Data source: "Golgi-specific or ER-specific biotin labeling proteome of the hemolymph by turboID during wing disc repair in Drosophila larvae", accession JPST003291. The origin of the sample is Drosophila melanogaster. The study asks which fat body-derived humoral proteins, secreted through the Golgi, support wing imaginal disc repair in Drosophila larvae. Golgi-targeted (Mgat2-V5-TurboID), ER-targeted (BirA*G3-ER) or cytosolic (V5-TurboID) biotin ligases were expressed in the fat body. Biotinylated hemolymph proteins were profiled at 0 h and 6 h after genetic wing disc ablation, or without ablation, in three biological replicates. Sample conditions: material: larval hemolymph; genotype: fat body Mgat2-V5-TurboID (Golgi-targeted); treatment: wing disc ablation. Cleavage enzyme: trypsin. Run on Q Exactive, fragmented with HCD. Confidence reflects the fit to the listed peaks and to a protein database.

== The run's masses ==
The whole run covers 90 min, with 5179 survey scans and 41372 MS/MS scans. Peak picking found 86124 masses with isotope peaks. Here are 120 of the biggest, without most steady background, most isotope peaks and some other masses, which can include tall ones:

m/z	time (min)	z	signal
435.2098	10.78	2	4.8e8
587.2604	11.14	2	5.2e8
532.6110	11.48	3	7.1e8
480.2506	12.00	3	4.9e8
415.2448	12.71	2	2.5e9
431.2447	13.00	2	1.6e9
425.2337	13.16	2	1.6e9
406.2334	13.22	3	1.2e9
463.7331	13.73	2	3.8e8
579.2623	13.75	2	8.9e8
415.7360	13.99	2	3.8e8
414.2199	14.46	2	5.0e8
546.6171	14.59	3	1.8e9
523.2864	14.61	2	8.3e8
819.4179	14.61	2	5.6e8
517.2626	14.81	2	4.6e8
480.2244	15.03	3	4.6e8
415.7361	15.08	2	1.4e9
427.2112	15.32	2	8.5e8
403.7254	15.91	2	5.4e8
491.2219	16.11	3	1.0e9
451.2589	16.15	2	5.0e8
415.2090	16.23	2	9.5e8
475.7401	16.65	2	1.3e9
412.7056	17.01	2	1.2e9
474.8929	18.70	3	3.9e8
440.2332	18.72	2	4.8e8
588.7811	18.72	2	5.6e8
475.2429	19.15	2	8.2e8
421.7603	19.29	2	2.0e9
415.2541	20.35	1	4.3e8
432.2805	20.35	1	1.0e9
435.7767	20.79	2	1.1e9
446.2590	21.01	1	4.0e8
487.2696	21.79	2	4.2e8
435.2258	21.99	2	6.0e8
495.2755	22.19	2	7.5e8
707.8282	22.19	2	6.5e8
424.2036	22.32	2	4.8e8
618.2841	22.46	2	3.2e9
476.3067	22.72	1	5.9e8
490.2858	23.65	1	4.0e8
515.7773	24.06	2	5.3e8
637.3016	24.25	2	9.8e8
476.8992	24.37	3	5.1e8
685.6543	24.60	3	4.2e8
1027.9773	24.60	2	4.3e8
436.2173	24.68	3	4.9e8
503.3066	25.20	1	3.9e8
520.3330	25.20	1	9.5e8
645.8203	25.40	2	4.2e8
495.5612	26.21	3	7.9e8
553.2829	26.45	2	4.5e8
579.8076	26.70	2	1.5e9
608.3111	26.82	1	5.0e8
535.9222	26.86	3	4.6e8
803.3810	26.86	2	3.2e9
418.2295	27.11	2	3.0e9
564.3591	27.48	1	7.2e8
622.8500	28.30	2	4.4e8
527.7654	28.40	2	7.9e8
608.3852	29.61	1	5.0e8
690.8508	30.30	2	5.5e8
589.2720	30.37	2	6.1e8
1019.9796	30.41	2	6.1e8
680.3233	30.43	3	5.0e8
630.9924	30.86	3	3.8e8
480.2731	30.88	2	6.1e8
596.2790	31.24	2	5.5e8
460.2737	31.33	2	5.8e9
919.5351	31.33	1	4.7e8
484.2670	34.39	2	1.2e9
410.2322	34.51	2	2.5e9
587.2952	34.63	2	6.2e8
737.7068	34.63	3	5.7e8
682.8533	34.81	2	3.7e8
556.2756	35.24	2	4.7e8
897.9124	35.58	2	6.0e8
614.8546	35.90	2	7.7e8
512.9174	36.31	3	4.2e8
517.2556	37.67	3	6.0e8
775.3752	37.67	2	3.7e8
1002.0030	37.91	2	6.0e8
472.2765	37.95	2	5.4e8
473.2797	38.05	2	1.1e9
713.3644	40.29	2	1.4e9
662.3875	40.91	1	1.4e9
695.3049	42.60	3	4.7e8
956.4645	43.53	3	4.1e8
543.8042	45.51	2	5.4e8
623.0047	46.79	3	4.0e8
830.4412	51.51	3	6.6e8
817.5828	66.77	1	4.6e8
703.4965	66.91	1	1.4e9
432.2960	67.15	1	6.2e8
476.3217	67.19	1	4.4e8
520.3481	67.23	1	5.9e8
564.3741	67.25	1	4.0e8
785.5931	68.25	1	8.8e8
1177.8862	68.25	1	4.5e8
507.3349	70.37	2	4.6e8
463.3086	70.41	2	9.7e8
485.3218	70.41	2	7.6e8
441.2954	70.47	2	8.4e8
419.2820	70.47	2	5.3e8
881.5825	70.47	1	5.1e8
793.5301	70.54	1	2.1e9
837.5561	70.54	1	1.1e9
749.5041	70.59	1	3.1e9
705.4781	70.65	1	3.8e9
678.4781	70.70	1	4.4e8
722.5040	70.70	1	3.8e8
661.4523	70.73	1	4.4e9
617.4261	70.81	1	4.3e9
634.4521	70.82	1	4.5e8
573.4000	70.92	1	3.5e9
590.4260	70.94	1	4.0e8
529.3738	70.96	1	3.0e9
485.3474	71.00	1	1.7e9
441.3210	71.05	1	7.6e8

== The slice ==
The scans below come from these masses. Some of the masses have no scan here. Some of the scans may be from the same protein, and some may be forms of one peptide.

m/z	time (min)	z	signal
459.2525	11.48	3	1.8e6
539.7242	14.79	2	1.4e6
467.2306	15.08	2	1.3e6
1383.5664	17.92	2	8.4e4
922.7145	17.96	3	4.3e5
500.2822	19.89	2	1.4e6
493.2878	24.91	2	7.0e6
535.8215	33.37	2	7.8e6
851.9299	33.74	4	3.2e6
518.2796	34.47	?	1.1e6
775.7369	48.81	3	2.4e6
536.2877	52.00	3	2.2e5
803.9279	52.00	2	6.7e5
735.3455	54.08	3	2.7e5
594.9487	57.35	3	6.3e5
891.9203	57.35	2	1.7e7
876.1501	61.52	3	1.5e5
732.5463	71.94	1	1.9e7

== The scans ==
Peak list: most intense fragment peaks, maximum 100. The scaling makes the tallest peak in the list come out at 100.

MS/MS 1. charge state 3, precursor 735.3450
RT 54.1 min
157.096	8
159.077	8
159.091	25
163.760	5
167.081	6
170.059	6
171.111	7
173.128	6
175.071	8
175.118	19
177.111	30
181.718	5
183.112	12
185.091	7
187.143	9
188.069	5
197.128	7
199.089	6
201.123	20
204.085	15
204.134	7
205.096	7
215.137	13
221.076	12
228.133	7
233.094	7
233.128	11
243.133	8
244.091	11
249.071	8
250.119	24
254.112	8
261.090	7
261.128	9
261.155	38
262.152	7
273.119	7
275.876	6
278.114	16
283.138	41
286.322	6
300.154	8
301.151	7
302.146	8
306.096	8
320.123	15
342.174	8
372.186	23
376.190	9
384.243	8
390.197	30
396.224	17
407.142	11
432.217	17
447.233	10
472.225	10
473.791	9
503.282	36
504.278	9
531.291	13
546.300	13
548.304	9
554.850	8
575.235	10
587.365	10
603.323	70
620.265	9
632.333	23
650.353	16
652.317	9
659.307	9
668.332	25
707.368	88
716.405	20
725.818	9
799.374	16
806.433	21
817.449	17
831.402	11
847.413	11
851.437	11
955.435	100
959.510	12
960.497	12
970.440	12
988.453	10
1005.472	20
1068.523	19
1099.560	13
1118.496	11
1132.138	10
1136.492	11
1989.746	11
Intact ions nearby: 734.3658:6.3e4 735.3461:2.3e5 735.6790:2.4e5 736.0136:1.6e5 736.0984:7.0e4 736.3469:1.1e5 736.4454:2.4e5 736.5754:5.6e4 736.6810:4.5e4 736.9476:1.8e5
Rank 1: SSYPGQITGNMIC[+45.9877]VGFLEGGK
Certainty: 90%
Protein: Trypsin (P00761, Sus scrofa), a common contaminant
Fragment annotation: b2 at 175.07, y2 at 204.13, internal EGG at 244.09, y3 at 261.16, internal TGN at 273.12, internal PGQ at 283.14, internal LEG at 300.15, internal C[+45.9877]VG at 306.10, b3-H2O at 320.12, y4-H2O at 372.19, y4 at 390.20, internal PGQI at 396.22, y5 at 503.28, b6 at 620.27, y6-H2O at 632.33, y6 at 650.35, y7 at 707.37, y8 at 806.43, y9 at 955.44, y10 at 1068.52, b11-H2O at 1118.50, b11 at 1136.49

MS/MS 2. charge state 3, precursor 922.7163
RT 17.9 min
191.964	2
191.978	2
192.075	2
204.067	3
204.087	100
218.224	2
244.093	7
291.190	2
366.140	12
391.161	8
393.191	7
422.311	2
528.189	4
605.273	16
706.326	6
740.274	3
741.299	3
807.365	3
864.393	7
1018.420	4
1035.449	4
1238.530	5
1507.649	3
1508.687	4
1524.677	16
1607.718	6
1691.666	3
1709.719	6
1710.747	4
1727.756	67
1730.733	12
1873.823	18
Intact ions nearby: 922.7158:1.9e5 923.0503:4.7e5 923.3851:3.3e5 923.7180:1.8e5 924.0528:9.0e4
Rank 1: DQFVGN[+1241.4545]GTTPDMSR
Certainty: 90%
Protein: HL01444p (NimB2, Q7KTA1)
Fragment annotation: oxonium HexNAc at 204.09, b2 at 244.09, oxonium HexHexNAc at 366.14, b3 at 391.16, y3 at 393.19, oxonium Hex2HexNAc at 528.19, y5 at 605.27, y6 at 706.33, y7 at 807.37, y8 at 864.39, y10-NH3 at 1018.42, y10 at 1035.45, Y0 at 1524.68, Y1 at 1727.76, Y1+Fuc at 1873.82

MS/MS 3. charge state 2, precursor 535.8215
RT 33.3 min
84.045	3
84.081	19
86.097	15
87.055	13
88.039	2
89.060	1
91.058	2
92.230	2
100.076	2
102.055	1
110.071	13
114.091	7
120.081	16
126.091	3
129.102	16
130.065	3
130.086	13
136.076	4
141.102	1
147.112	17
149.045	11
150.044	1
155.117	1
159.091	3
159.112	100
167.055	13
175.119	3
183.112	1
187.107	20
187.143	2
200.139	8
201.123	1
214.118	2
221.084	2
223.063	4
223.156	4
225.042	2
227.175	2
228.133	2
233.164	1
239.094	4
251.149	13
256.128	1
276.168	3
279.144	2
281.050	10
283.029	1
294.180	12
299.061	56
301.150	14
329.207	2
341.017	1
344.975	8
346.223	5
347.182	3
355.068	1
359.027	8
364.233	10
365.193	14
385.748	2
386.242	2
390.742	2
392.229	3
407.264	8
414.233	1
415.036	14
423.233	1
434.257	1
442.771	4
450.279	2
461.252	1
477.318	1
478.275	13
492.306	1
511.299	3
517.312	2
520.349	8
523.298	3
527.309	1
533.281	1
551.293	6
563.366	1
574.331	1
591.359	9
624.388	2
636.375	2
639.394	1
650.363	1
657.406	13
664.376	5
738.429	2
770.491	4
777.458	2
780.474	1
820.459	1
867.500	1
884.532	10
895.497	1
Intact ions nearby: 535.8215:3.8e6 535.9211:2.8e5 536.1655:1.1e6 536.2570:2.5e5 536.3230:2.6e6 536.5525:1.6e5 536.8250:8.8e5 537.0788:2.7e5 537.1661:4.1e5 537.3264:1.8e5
Rank 1: unidentified

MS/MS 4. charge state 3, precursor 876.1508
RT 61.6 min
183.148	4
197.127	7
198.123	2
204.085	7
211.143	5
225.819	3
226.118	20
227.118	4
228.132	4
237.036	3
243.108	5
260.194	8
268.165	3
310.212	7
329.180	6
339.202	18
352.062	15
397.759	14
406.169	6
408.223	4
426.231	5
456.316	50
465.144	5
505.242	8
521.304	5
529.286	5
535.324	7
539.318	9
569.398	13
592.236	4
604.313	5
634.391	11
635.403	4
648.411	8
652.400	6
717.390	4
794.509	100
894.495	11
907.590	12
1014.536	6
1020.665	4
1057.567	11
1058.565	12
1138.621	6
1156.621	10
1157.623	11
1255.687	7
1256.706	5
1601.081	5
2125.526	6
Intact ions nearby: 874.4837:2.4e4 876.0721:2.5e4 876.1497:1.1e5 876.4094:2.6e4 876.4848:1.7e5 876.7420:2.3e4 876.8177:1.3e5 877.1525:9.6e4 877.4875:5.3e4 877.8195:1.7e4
Rank 1: IGGTPIIGGQYVVSC[+45.9877]DLIPQLPVIK
Certainty: 90%
Protein: Cathepsin D (cathD, Q7K485)
Fragment annotation: internal PI-CO at 183.15, internal PV at 197.13, internal PQ-CO at 198.12, internal PI at 211.14, internal PQ at 226.12, b3 at 228.13, internal SC[+45.9877] at 237.04, internal GGQ at 243.11, y2 at 260.19, internal LPV at 310.21, b4 at 329.18, internal IPQ at 339.20, internal SC[+45.9877]D at 352.06, y7²⁺ at 397.76, internal GGQY at 406.17, b5-H2O at 408.22, b5 at 426.23, y4 at 456.32, internal SC[+45.9877]DL at 465.14, b6-H2O at 521.30, internal PQLPV at 535.32, b6 at 539.32, y5 at 569.40, b7-H2O at 634.39, b7 at 652.40, y7 at 794.51, b10 at 894.50, y8 at 907.59, y9 at 1020.67, b11 at 1057.57, b11 isotope at 1058.57, b12-H2O at 1138.62, b12 at 1156.62, b12 isotope at 1157.62, b13 at 1255.69

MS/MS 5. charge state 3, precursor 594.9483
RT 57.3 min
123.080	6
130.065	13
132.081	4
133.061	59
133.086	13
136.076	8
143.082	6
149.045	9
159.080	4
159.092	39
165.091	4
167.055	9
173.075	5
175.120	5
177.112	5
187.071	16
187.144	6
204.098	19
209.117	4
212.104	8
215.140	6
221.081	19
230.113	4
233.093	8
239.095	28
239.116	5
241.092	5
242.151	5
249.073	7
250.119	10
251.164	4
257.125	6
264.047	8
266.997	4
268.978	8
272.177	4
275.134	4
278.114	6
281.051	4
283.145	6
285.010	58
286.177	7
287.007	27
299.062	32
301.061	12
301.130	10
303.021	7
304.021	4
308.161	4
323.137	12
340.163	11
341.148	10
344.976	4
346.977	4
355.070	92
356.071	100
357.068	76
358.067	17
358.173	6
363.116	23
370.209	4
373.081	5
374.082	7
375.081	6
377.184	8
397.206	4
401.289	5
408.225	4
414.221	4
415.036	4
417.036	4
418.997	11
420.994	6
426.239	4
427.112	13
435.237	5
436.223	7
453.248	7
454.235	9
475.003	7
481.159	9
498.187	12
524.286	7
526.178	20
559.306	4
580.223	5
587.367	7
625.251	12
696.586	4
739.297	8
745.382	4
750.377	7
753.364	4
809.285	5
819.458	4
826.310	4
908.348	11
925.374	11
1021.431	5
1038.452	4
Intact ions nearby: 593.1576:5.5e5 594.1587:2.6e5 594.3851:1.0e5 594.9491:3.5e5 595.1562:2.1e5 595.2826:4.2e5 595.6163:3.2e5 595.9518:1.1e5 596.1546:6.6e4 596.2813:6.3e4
Rank 1: VC[+45.9877]NYVNWIQQTIAAN
Certainty: 90%
Protein: Trypsin (P00761, Sus scrofa), a common contaminant
Fragment annotation: y1 at 133.06, imm. Y at 136.08, imm. W at 159.09, y2-NH3 at 187.07, y2 at 204.10, a2 at 221.08, b2 at 249.07, y3-H2O at 257.13, y3 at 275.13, internal TIA at 286.18, internal QQT-H2O at 340.16, internal QQT at 358.17, b3 at 363.12, y4-H2O at 370.21, internal NYV at 377.18, internal C[+45.9877]NY at 427.11, a4 at 498.19, b4 at 526.18, b5 at 625.25, b6 at 739.30, y7 at 745.38, b7-NH3 at 908.35, b7 at 925.37, b8-NH3 at 1021.43, b8 at 1038.45

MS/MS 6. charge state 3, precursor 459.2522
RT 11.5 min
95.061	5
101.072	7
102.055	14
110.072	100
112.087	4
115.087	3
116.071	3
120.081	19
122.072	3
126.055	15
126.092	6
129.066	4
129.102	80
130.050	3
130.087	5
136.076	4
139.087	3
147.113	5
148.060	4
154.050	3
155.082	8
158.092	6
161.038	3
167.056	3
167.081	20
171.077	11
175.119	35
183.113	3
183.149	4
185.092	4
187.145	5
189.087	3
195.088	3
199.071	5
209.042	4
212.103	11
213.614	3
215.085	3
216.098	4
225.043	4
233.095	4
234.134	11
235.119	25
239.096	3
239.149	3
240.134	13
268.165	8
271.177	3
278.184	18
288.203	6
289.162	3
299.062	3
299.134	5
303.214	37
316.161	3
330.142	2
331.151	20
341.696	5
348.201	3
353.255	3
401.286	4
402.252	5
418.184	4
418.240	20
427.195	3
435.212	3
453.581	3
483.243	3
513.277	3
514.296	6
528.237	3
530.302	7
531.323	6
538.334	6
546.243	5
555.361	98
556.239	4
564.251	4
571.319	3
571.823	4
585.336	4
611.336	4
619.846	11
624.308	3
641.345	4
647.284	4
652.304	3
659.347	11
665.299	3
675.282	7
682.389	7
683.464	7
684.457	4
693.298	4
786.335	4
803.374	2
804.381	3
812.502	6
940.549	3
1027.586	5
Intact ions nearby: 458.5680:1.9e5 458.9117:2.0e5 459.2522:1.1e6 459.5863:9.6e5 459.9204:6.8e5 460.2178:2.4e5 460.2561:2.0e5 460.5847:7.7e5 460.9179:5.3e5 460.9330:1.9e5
Rank 1: HPNSQEKPGLLR
Certainty: 99%
Protein: Cathepsin D (cathD, Q7K485)
Fragment annotation: imm. Q at 101.07, imm. E at 102.06, imm. H at 110.07, imm. R-NH3 at 112.09, internal PG at 155.08, y1-NH3 at 158.09, y1 at 175.12, internal PN at 212.10, internal SQ at 216.10, b2 at 235.12, internal PGL at 268.17, y2-NH3 at 271.18, y5²⁺ at 278.18, y2 at 288.20, internal PNS at 299.13, internal NSQ at 330.14, b3-H2O at 331.15, y3 at 401.29, b4-H2O at 418.18, internal PNSQ at 427.20, prec-NH3³⁺ at 453.58, y9²⁺ at 514.30, y5-NH3 at 538.33, b5-H2O at 546.24, y5 at 555.36, internal PNSQE at 556.24, b5 at 564.25, y10²⁺ at 571.32, y10²⁺ isotope at 571.82, y11-NH3²⁺ at 611.34, y11²⁺ at 619.85, a6 at 665.30, b6-H2O at 675.28, b6 at 693.30, b7-H2O at 803.37, y7 at 812.50, y8 at 940.55, y9 at 1027.59

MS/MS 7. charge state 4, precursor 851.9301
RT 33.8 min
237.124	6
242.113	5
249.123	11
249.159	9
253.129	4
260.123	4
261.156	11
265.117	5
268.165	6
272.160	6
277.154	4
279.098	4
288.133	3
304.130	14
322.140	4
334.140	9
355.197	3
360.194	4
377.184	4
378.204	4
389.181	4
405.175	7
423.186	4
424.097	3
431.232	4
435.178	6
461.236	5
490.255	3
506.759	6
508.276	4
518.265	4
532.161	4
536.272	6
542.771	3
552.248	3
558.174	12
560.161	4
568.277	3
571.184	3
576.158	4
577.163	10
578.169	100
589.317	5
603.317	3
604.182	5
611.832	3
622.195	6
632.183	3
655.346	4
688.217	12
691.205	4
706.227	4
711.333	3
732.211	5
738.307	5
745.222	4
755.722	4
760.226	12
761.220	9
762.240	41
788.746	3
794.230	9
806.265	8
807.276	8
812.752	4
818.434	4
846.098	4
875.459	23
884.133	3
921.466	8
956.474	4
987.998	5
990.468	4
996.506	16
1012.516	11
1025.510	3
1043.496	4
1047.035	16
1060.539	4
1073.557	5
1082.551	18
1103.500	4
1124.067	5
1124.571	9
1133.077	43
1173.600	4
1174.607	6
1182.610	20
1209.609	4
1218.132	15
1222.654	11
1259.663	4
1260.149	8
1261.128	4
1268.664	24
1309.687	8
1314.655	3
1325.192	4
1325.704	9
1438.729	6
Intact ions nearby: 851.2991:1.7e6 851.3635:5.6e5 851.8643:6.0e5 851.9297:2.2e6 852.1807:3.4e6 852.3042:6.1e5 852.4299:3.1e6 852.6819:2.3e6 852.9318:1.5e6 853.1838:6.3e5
Rank 1: none found

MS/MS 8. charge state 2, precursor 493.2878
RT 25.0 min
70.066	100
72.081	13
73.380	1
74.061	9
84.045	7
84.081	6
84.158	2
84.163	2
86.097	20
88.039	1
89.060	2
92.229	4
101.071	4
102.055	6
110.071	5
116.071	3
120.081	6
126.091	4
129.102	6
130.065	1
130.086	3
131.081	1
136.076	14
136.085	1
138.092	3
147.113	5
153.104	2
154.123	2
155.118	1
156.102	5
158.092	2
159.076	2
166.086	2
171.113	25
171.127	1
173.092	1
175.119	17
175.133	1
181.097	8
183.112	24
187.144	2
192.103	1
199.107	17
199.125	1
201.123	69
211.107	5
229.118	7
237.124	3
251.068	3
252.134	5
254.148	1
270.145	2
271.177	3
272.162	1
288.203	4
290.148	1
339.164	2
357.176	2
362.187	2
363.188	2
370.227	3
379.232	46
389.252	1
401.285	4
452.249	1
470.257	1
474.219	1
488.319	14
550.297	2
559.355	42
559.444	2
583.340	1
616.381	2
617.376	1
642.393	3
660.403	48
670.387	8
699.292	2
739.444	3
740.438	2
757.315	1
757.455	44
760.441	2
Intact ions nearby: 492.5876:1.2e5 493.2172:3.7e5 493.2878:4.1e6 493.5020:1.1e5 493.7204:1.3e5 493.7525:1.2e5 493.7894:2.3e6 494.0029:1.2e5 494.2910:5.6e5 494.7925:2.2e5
Rank 1: EVPTASLLR
Certainty: 99%
Protein: HL01444p (NimB2, Q7KTA1)
Fragment annotation: imm. P at 70.07, imm. V at 72.08, imm. T at 74.06, imm. E-H2O at 84.05, imm. L/I at 86.10, a1 at 102.06, internal AS-CO at 131.08, y1-NH3 at 158.09, internal AS at 159.08, internal PT-CO at 171.11, internal TA at 173.09, y1 at 175.12, internal PT-H2O at 181.10, internal PT at 199.11, a2 at 201.12, b2-H2O at 211.11, b2 at 229.12, internal PTA-H2O at 252.13, internal ASL-H2O at 254.15, internal PTA at 270.15, y2-NH3 at 271.18, internal ASL at 272.16, y2 at 288.20, internal PTAS at 357.18, y7-H2O²⁺ at 370.23, y7²⁺ at 379.23, y3 at 401.29, internal PTASL at 470.26, y4 at 488.32, y5 at 559.36, y6-H2O at 642.39, y6 at 660.40, y7-H2O at 739.44, y7 at 757.46

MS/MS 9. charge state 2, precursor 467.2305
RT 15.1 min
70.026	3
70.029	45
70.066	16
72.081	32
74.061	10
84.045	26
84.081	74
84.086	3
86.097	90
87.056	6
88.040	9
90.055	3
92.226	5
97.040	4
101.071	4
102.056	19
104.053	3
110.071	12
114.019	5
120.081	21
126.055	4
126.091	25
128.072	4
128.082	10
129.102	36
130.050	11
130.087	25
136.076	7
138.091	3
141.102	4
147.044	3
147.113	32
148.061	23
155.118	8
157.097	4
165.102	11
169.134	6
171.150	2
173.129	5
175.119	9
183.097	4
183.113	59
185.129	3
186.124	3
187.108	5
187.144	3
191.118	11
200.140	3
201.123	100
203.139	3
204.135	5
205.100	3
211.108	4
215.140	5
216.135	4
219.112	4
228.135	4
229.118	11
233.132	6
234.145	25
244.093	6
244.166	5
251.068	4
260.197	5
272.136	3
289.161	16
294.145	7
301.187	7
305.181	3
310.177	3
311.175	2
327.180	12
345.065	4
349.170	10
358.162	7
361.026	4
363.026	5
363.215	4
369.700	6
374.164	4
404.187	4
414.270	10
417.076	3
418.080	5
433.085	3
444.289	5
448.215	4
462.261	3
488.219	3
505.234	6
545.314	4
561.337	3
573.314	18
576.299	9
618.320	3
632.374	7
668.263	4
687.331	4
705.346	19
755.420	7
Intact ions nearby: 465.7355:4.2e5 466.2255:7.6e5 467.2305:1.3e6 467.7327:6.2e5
Rank 1: DLENLDSK
Certainty: 99%
Protein: Endoplasmic reticulum protein 44, isoform A (ERp44, Q95TL8)
Fragment annotation: imm. E-H2O at 84.05, imm. K-NH3 at 84.08, imm. L/I at 86.10, imm. N at 87.06, a1 at 88.04, imm. E at 102.06, y1-H2O at 129.10, y1-NH3 at 130.09, y1 at 147.11, a2 at 201.12, b2-H2O at 211.11, y2-H2O at 216.14, b2 at 229.12, y2 at 234.15, y3 at 349.17, b3 at 358.16, y4 at 462.26, y5 at 576.30, y6-H2O at 687.33, y6 at 705.35

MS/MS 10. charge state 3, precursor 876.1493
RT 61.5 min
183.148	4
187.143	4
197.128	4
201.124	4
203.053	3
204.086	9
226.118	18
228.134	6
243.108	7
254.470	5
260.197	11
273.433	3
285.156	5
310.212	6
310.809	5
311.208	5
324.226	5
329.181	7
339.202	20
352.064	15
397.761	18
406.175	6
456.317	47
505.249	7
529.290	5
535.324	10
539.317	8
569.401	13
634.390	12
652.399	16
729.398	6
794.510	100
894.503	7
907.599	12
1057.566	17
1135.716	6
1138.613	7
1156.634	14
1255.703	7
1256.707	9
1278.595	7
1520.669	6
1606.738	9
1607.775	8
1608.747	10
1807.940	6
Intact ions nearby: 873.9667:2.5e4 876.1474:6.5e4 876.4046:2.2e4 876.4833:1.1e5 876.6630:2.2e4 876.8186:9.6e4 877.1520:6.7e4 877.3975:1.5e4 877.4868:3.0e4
The same precursor as scan 4 and at about the same time. Recurring here: that scan's b12, b13, y2, y4, y5, y7, y7²⁺ and y8.
Rank 1: IGGTPIIGGQYVVSC[+45.9877]DLIPQLPVIK
Certainty: 90%
Protein: Cathepsin D (cathD, Q7K485)
Fragment annotation: internal PV at 197.13, internal PQ at 226.12, b3 at 228.13, internal GGQ at 243.11, y2 at 260.20, internal LPV at 310.21, internal PII at 324.23, b4 at 329.18, internal IPQ at 339.20, internal SC[+45.9877]D at 352.06, y7²⁺ at 397.76, y4 at 456.32, internal PQLPV at 535.32, b6 at 539.32, y5 at 569.40, b7-H2O at 634.39, b7 at 652.40, y7 at 794.51, b10 at 894.50, y8 at 907.60, b11 at 1057.57, y10 at 1135.72, b12 at 1156.63, b13 at 1255.70, b13 isotope at 1256.71

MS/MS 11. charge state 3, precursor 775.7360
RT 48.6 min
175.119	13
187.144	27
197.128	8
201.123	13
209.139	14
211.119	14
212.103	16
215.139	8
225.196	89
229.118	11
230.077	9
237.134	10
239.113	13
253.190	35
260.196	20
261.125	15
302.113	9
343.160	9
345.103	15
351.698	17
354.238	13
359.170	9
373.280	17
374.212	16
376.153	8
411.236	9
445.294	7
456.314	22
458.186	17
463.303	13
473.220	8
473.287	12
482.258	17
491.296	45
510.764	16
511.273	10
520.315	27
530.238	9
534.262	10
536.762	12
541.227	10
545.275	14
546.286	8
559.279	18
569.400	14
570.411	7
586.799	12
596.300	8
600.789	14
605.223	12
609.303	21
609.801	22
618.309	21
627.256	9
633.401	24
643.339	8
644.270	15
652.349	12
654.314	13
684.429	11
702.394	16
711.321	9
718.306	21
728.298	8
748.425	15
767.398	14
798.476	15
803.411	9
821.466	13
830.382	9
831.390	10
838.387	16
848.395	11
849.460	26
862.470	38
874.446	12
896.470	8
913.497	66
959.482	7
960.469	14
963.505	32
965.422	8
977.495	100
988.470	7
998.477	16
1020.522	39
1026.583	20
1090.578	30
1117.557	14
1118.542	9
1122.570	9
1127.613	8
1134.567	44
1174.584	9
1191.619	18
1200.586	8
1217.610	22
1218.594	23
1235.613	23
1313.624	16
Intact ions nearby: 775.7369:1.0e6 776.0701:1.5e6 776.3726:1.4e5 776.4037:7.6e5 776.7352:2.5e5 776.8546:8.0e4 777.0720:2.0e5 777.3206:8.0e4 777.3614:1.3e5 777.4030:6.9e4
Rank 1: [+26.0157]-IITHPNFNGNTLDNDIM[+15.9949]LIK
Certainty: 85%
Protein: Trypsin (P00761, Sus scrofa), a common contaminant
Fragment annotation: y3²⁺ at 187.14, internal IT-H2O at 197.13, internal LD-CO at 201.12, internal TH-CO at 211.12, internal PN at 212.10, internal IT at 215.14, a2 at 225.20, internal LD at 229.12, internal DN at 230.08, internal TH at 239.11, b2 at 253.19, y2 at 260.20, internal IM[+15.9949] at 261.13, internal LDN at 343.16, internal DND at 345.10, b6²⁺ at 351.70, b3 at 354.24, internal PNF at 359.17, y3 at 373.28, internal IM[+15.9949]L at 374.21, internal DIM[+15.9949] at 376.15, y4-CH4SO at 456.31, internal LDND at 458.19, a4 at 463.30, b4-H2O at 473.29, b8²⁺ at 482.26, b4 at 491.30, b9²⁺ at 510.76, y4 at 520.32, internal PNFNG at 530.24, b10-NH3²⁺ at 559.28, y5-CH4SO at 569.40, b11-H2O²⁺ at 609.30, b11-NH3²⁺ at 609.80, b11²⁺ at 618.31, y5 at 633.40, y6-CH4SO at 684.43, b6 at 702.39, y6 at 748.43, a7 at 821.47, b15-NH3²⁺ at 838.39, b7 at 849.46, y7 at 862.47, y8-CH4SO at 913.50, y8-H2O at 959.48, y8-NH3 at 960.47, b8 at 963.51, y8 at 977.50, b9 at 1020.52, y9-CH4SO at 1026.58, y9 at 1090.58, b10 at 1134.57, y10 at 1191.62, b11-H2O at 1217.61, b11-NH3 at 1218.59, b11 at 1235.61

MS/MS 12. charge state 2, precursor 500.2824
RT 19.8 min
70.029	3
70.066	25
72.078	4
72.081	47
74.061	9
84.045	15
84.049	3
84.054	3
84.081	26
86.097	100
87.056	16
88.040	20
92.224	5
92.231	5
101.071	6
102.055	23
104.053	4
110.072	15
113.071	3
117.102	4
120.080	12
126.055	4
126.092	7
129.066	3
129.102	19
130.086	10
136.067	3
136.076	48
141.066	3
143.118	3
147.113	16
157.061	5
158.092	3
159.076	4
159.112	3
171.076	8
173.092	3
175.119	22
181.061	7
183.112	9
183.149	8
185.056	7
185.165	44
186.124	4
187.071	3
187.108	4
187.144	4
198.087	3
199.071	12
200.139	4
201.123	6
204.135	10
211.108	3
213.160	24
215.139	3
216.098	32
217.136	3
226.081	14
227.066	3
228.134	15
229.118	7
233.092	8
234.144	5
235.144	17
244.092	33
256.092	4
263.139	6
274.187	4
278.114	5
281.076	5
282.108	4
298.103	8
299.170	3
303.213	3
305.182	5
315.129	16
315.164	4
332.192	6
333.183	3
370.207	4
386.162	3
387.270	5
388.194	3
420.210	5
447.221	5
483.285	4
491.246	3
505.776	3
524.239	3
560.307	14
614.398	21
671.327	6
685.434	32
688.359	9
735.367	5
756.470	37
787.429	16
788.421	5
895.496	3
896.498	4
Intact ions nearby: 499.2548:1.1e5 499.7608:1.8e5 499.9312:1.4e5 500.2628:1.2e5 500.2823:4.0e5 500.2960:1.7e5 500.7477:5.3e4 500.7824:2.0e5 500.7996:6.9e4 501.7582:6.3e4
Rank 1: NEAAINIVR
Certainty: 99%
Protein: IP04868p (CG9616, Q4V6E9)
Fragment annotation: imm. V at 72.08, imm. E-H2O at 84.05, imm. L/I at 86.10, a1 at 87.06, imm. E at 102.06, y1-NH3 at 158.09, y1 at 175.12, a2 at 216.10, b2-H2O at 226.08, b2-NH3 at 227.07, b2 at 244.09, y2 at 274.19, b3-NH3 at 298.10, internal AIN at 299.17, b3 at 315.13, internal AAIN at 370.21, b4 at 386.16, y3 at 387.27, y5 at 614.40, y6 at 685.43, y7 at 756.47

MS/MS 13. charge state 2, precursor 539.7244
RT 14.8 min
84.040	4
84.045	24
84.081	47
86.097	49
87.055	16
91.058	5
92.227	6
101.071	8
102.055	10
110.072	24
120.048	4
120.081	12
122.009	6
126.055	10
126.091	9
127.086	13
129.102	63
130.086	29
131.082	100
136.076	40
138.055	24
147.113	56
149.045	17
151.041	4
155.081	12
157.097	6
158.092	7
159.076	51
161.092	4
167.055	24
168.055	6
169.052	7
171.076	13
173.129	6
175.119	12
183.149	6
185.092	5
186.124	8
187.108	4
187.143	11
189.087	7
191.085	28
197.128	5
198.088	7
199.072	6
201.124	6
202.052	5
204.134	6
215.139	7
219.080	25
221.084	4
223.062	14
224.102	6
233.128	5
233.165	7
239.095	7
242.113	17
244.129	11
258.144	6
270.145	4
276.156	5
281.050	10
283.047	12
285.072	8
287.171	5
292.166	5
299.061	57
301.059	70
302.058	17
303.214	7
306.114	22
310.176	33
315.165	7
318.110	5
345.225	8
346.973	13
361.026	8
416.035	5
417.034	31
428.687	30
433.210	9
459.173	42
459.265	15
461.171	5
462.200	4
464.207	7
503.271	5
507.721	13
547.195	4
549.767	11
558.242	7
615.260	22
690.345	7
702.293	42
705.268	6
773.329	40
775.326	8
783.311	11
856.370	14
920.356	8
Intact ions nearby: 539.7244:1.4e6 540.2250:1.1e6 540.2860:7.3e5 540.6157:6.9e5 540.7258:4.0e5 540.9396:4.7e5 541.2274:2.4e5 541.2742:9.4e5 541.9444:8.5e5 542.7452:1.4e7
Rank 1: SAM[+15.9949]ASGVC[+45.9877]YK
Certainty: 90%
Protein: HL01444p (NimB2, Q7KTA1)
Fragment annotation: imm. K-NH3 at 84.08, y1-H2O at 129.10, y1-NH3 at 130.09, a2 at 131.08, imm. Y at 136.08, y1 at 147.11, b2 at 159.08, b3-CH4SO at 242.11, internal SGV at 244.13, y2-H2O at 292.17, b3 at 306.11, y2 at 310.18, internal ASGV at 315.17, y3 at 459.17, prec-CH4SO²⁺ at 507.72, y4 at 558.24, y5 at 615.26, y6 at 702.29, b8-CH4SO at 705.27, y7 at 773.33, y8-CH4SO at 856.37

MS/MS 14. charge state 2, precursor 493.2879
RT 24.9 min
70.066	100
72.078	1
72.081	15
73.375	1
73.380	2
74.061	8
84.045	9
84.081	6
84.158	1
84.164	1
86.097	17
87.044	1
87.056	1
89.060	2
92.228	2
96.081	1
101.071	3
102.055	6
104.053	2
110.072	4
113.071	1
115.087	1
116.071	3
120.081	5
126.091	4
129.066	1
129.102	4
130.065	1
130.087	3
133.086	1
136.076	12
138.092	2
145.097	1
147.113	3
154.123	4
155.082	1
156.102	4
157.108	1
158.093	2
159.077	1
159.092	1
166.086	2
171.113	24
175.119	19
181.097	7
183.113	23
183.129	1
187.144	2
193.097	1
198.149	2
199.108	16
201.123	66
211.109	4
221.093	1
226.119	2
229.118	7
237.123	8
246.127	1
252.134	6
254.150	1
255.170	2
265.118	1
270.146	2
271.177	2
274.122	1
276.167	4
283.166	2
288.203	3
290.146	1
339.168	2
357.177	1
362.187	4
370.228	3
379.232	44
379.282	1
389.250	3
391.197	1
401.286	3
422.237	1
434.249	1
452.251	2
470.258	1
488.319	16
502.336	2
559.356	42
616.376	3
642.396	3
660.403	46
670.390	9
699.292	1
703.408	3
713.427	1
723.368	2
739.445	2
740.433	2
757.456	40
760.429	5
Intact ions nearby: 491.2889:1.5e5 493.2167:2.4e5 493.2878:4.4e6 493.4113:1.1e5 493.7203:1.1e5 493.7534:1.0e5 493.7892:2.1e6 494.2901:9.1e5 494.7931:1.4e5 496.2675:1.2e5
Same precursor as scan 8 and at about the same time. Recurring here: that scan's y1, y2, y3, y4, y5, y6, y7 and y7²⁺.
Rank 1: EVPTASLLR
Certainty: 99%
Protein: HL01444p (NimB2, Q7KTA1)
Fragment annotation: imm. P at 70.07, imm. V at 72.08, imm. T at 74.06, imm. E-H2O at 84.05, imm. L/I at 86.10, a1 at 102.06, y1-H2O at 157.11, y1-NH3 at 158.09, internal AS at 159.08, internal PT-CO at 171.11, y1 at 175.12, internal PT-H2O at 181.10, internal PT at 199.11, a2 at 201.12, b2-H2O at 211.11, b2 at 229.12, internal PTA-H2O at 252.13, internal PTA at 270.15, y2-NH3 at 271.18, y2 at 288.20, internal PTAS at 357.18, y7-H2O²⁺ at 370.23, y7²⁺ at 379.23, y3 at 401.29, internal PTASL at 470.26, y4 at 488.32, y5 at 559.36, y6-H2O at 642.40, y6 at 660.40, y7-H2O at 739.45, y7-NH3 at 740.43, y7 at 757.46

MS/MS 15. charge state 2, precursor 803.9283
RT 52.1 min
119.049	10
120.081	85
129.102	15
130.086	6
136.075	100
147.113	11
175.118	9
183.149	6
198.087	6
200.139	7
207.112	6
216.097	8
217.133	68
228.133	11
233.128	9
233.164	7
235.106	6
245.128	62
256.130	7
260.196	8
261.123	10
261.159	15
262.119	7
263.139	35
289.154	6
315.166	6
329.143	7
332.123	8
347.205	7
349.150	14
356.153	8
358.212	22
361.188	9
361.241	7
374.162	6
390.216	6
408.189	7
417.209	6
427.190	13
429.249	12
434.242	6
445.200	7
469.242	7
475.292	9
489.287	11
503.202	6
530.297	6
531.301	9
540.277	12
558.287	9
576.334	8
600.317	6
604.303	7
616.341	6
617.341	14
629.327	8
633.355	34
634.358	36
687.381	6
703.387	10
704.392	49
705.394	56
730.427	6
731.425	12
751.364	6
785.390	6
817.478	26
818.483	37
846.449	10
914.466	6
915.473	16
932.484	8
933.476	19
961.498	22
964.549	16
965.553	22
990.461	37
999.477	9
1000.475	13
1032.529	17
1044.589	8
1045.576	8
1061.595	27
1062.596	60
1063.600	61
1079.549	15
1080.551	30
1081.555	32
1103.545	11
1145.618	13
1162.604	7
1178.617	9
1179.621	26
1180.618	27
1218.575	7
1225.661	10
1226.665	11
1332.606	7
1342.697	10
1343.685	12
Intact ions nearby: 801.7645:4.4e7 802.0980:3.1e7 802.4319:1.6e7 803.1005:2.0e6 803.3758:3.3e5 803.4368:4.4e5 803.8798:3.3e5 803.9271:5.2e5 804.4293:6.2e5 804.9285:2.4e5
Rank 1: FSNILAPIFAEAADK
Certainty: 90%
Protein: Endoplasmic reticulum protein 44, isoform A (ERp44, Q95TL8)
Fragment annotation: imm. F at 120.08, y1-H2O at 129.10, y1-NH3 at 130.09, y1 at 147.11, a2 at 207.11, b2 at 235.11, y3-H2O at 315.17, b3-NH3 at 332.12, b3 at 349.15, b5-NH3 at 558.29, b6-NH3 at 629.33, y7 at 751.36, y9 at 961.50, y10 at 1032.53, y11 at 1145.62

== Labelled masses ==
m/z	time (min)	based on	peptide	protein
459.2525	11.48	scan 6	HPNSQEKPGLLR	cathD
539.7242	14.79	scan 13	SAM[+15.9949]ASGVC[+45.9877]YK	NimB2
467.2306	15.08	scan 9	DLENLDSK	ERp44
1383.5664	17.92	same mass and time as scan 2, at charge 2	DQFVGN[+1241.4545]GTTPDMSR	NimB2
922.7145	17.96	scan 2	DQFVGN[+1241.4545]GTTPDMSR	NimB2
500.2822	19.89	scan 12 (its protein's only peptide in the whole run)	NEAAINIVR	IP04868p (Q4V6E9) (rests on one peptide)
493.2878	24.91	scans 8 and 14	EVPTASLLR	NimB2
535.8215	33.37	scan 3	unknown	-
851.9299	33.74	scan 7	unknown	-
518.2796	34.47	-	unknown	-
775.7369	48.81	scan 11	[+26.0157]-IITHPNFNGNTLDNDIM[+15.9949]LIK	Trypsin (P00761) of Sus scrofa, a contaminant
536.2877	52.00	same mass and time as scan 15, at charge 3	FSNILAPIFAEAADK	ERp44
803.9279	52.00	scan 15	FSNILAPIFAEAADK	ERp44
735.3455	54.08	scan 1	SSYPGQITGNMIC[+45.9877]VGFLEGGK	Trypsin (P00761) of Sus scrofa, a contaminant
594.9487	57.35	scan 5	VC[+45.9877]NYVNWIQQTIAAN	Trypsin (P00761) of Sus scrofa, a contaminant
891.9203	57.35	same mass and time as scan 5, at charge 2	VC[+45.9877]NYVNWIQQTIAAN	Trypsin (P00761) of Sus scrofa, a contaminant
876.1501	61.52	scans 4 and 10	IGGTPIIGGQYVVSC[+45.9877]DLIPQLPVIK	cathD
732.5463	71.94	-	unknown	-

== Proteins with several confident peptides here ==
- Scans 1, 5 and 11: 3 peptides of Trypsin (P00761, Sus scrofa), a common contaminant. These scans cover residues 78-97, 158-178 and 217-231 of its 231 residues.
- Scans 2, 8, 13 and 14: 3 peptides of HL01444p (NimB2, Q7KTA1). These scans cover residues 128-146 and 150-163 of its 421 residues.
- Scans 4, 6 and 10: 2 peptides of Cathepsin D (cathD, Q7K485). These scans cover residues 18-29 and 297-321 of its 392 residues.
- Scans 9 and 15: 2 peptides of Endoplasmic reticulum protein 44, isoform A (ERp44, Q95TL8). These scans cover residues 64-78 and 156-163 of its 412 residues.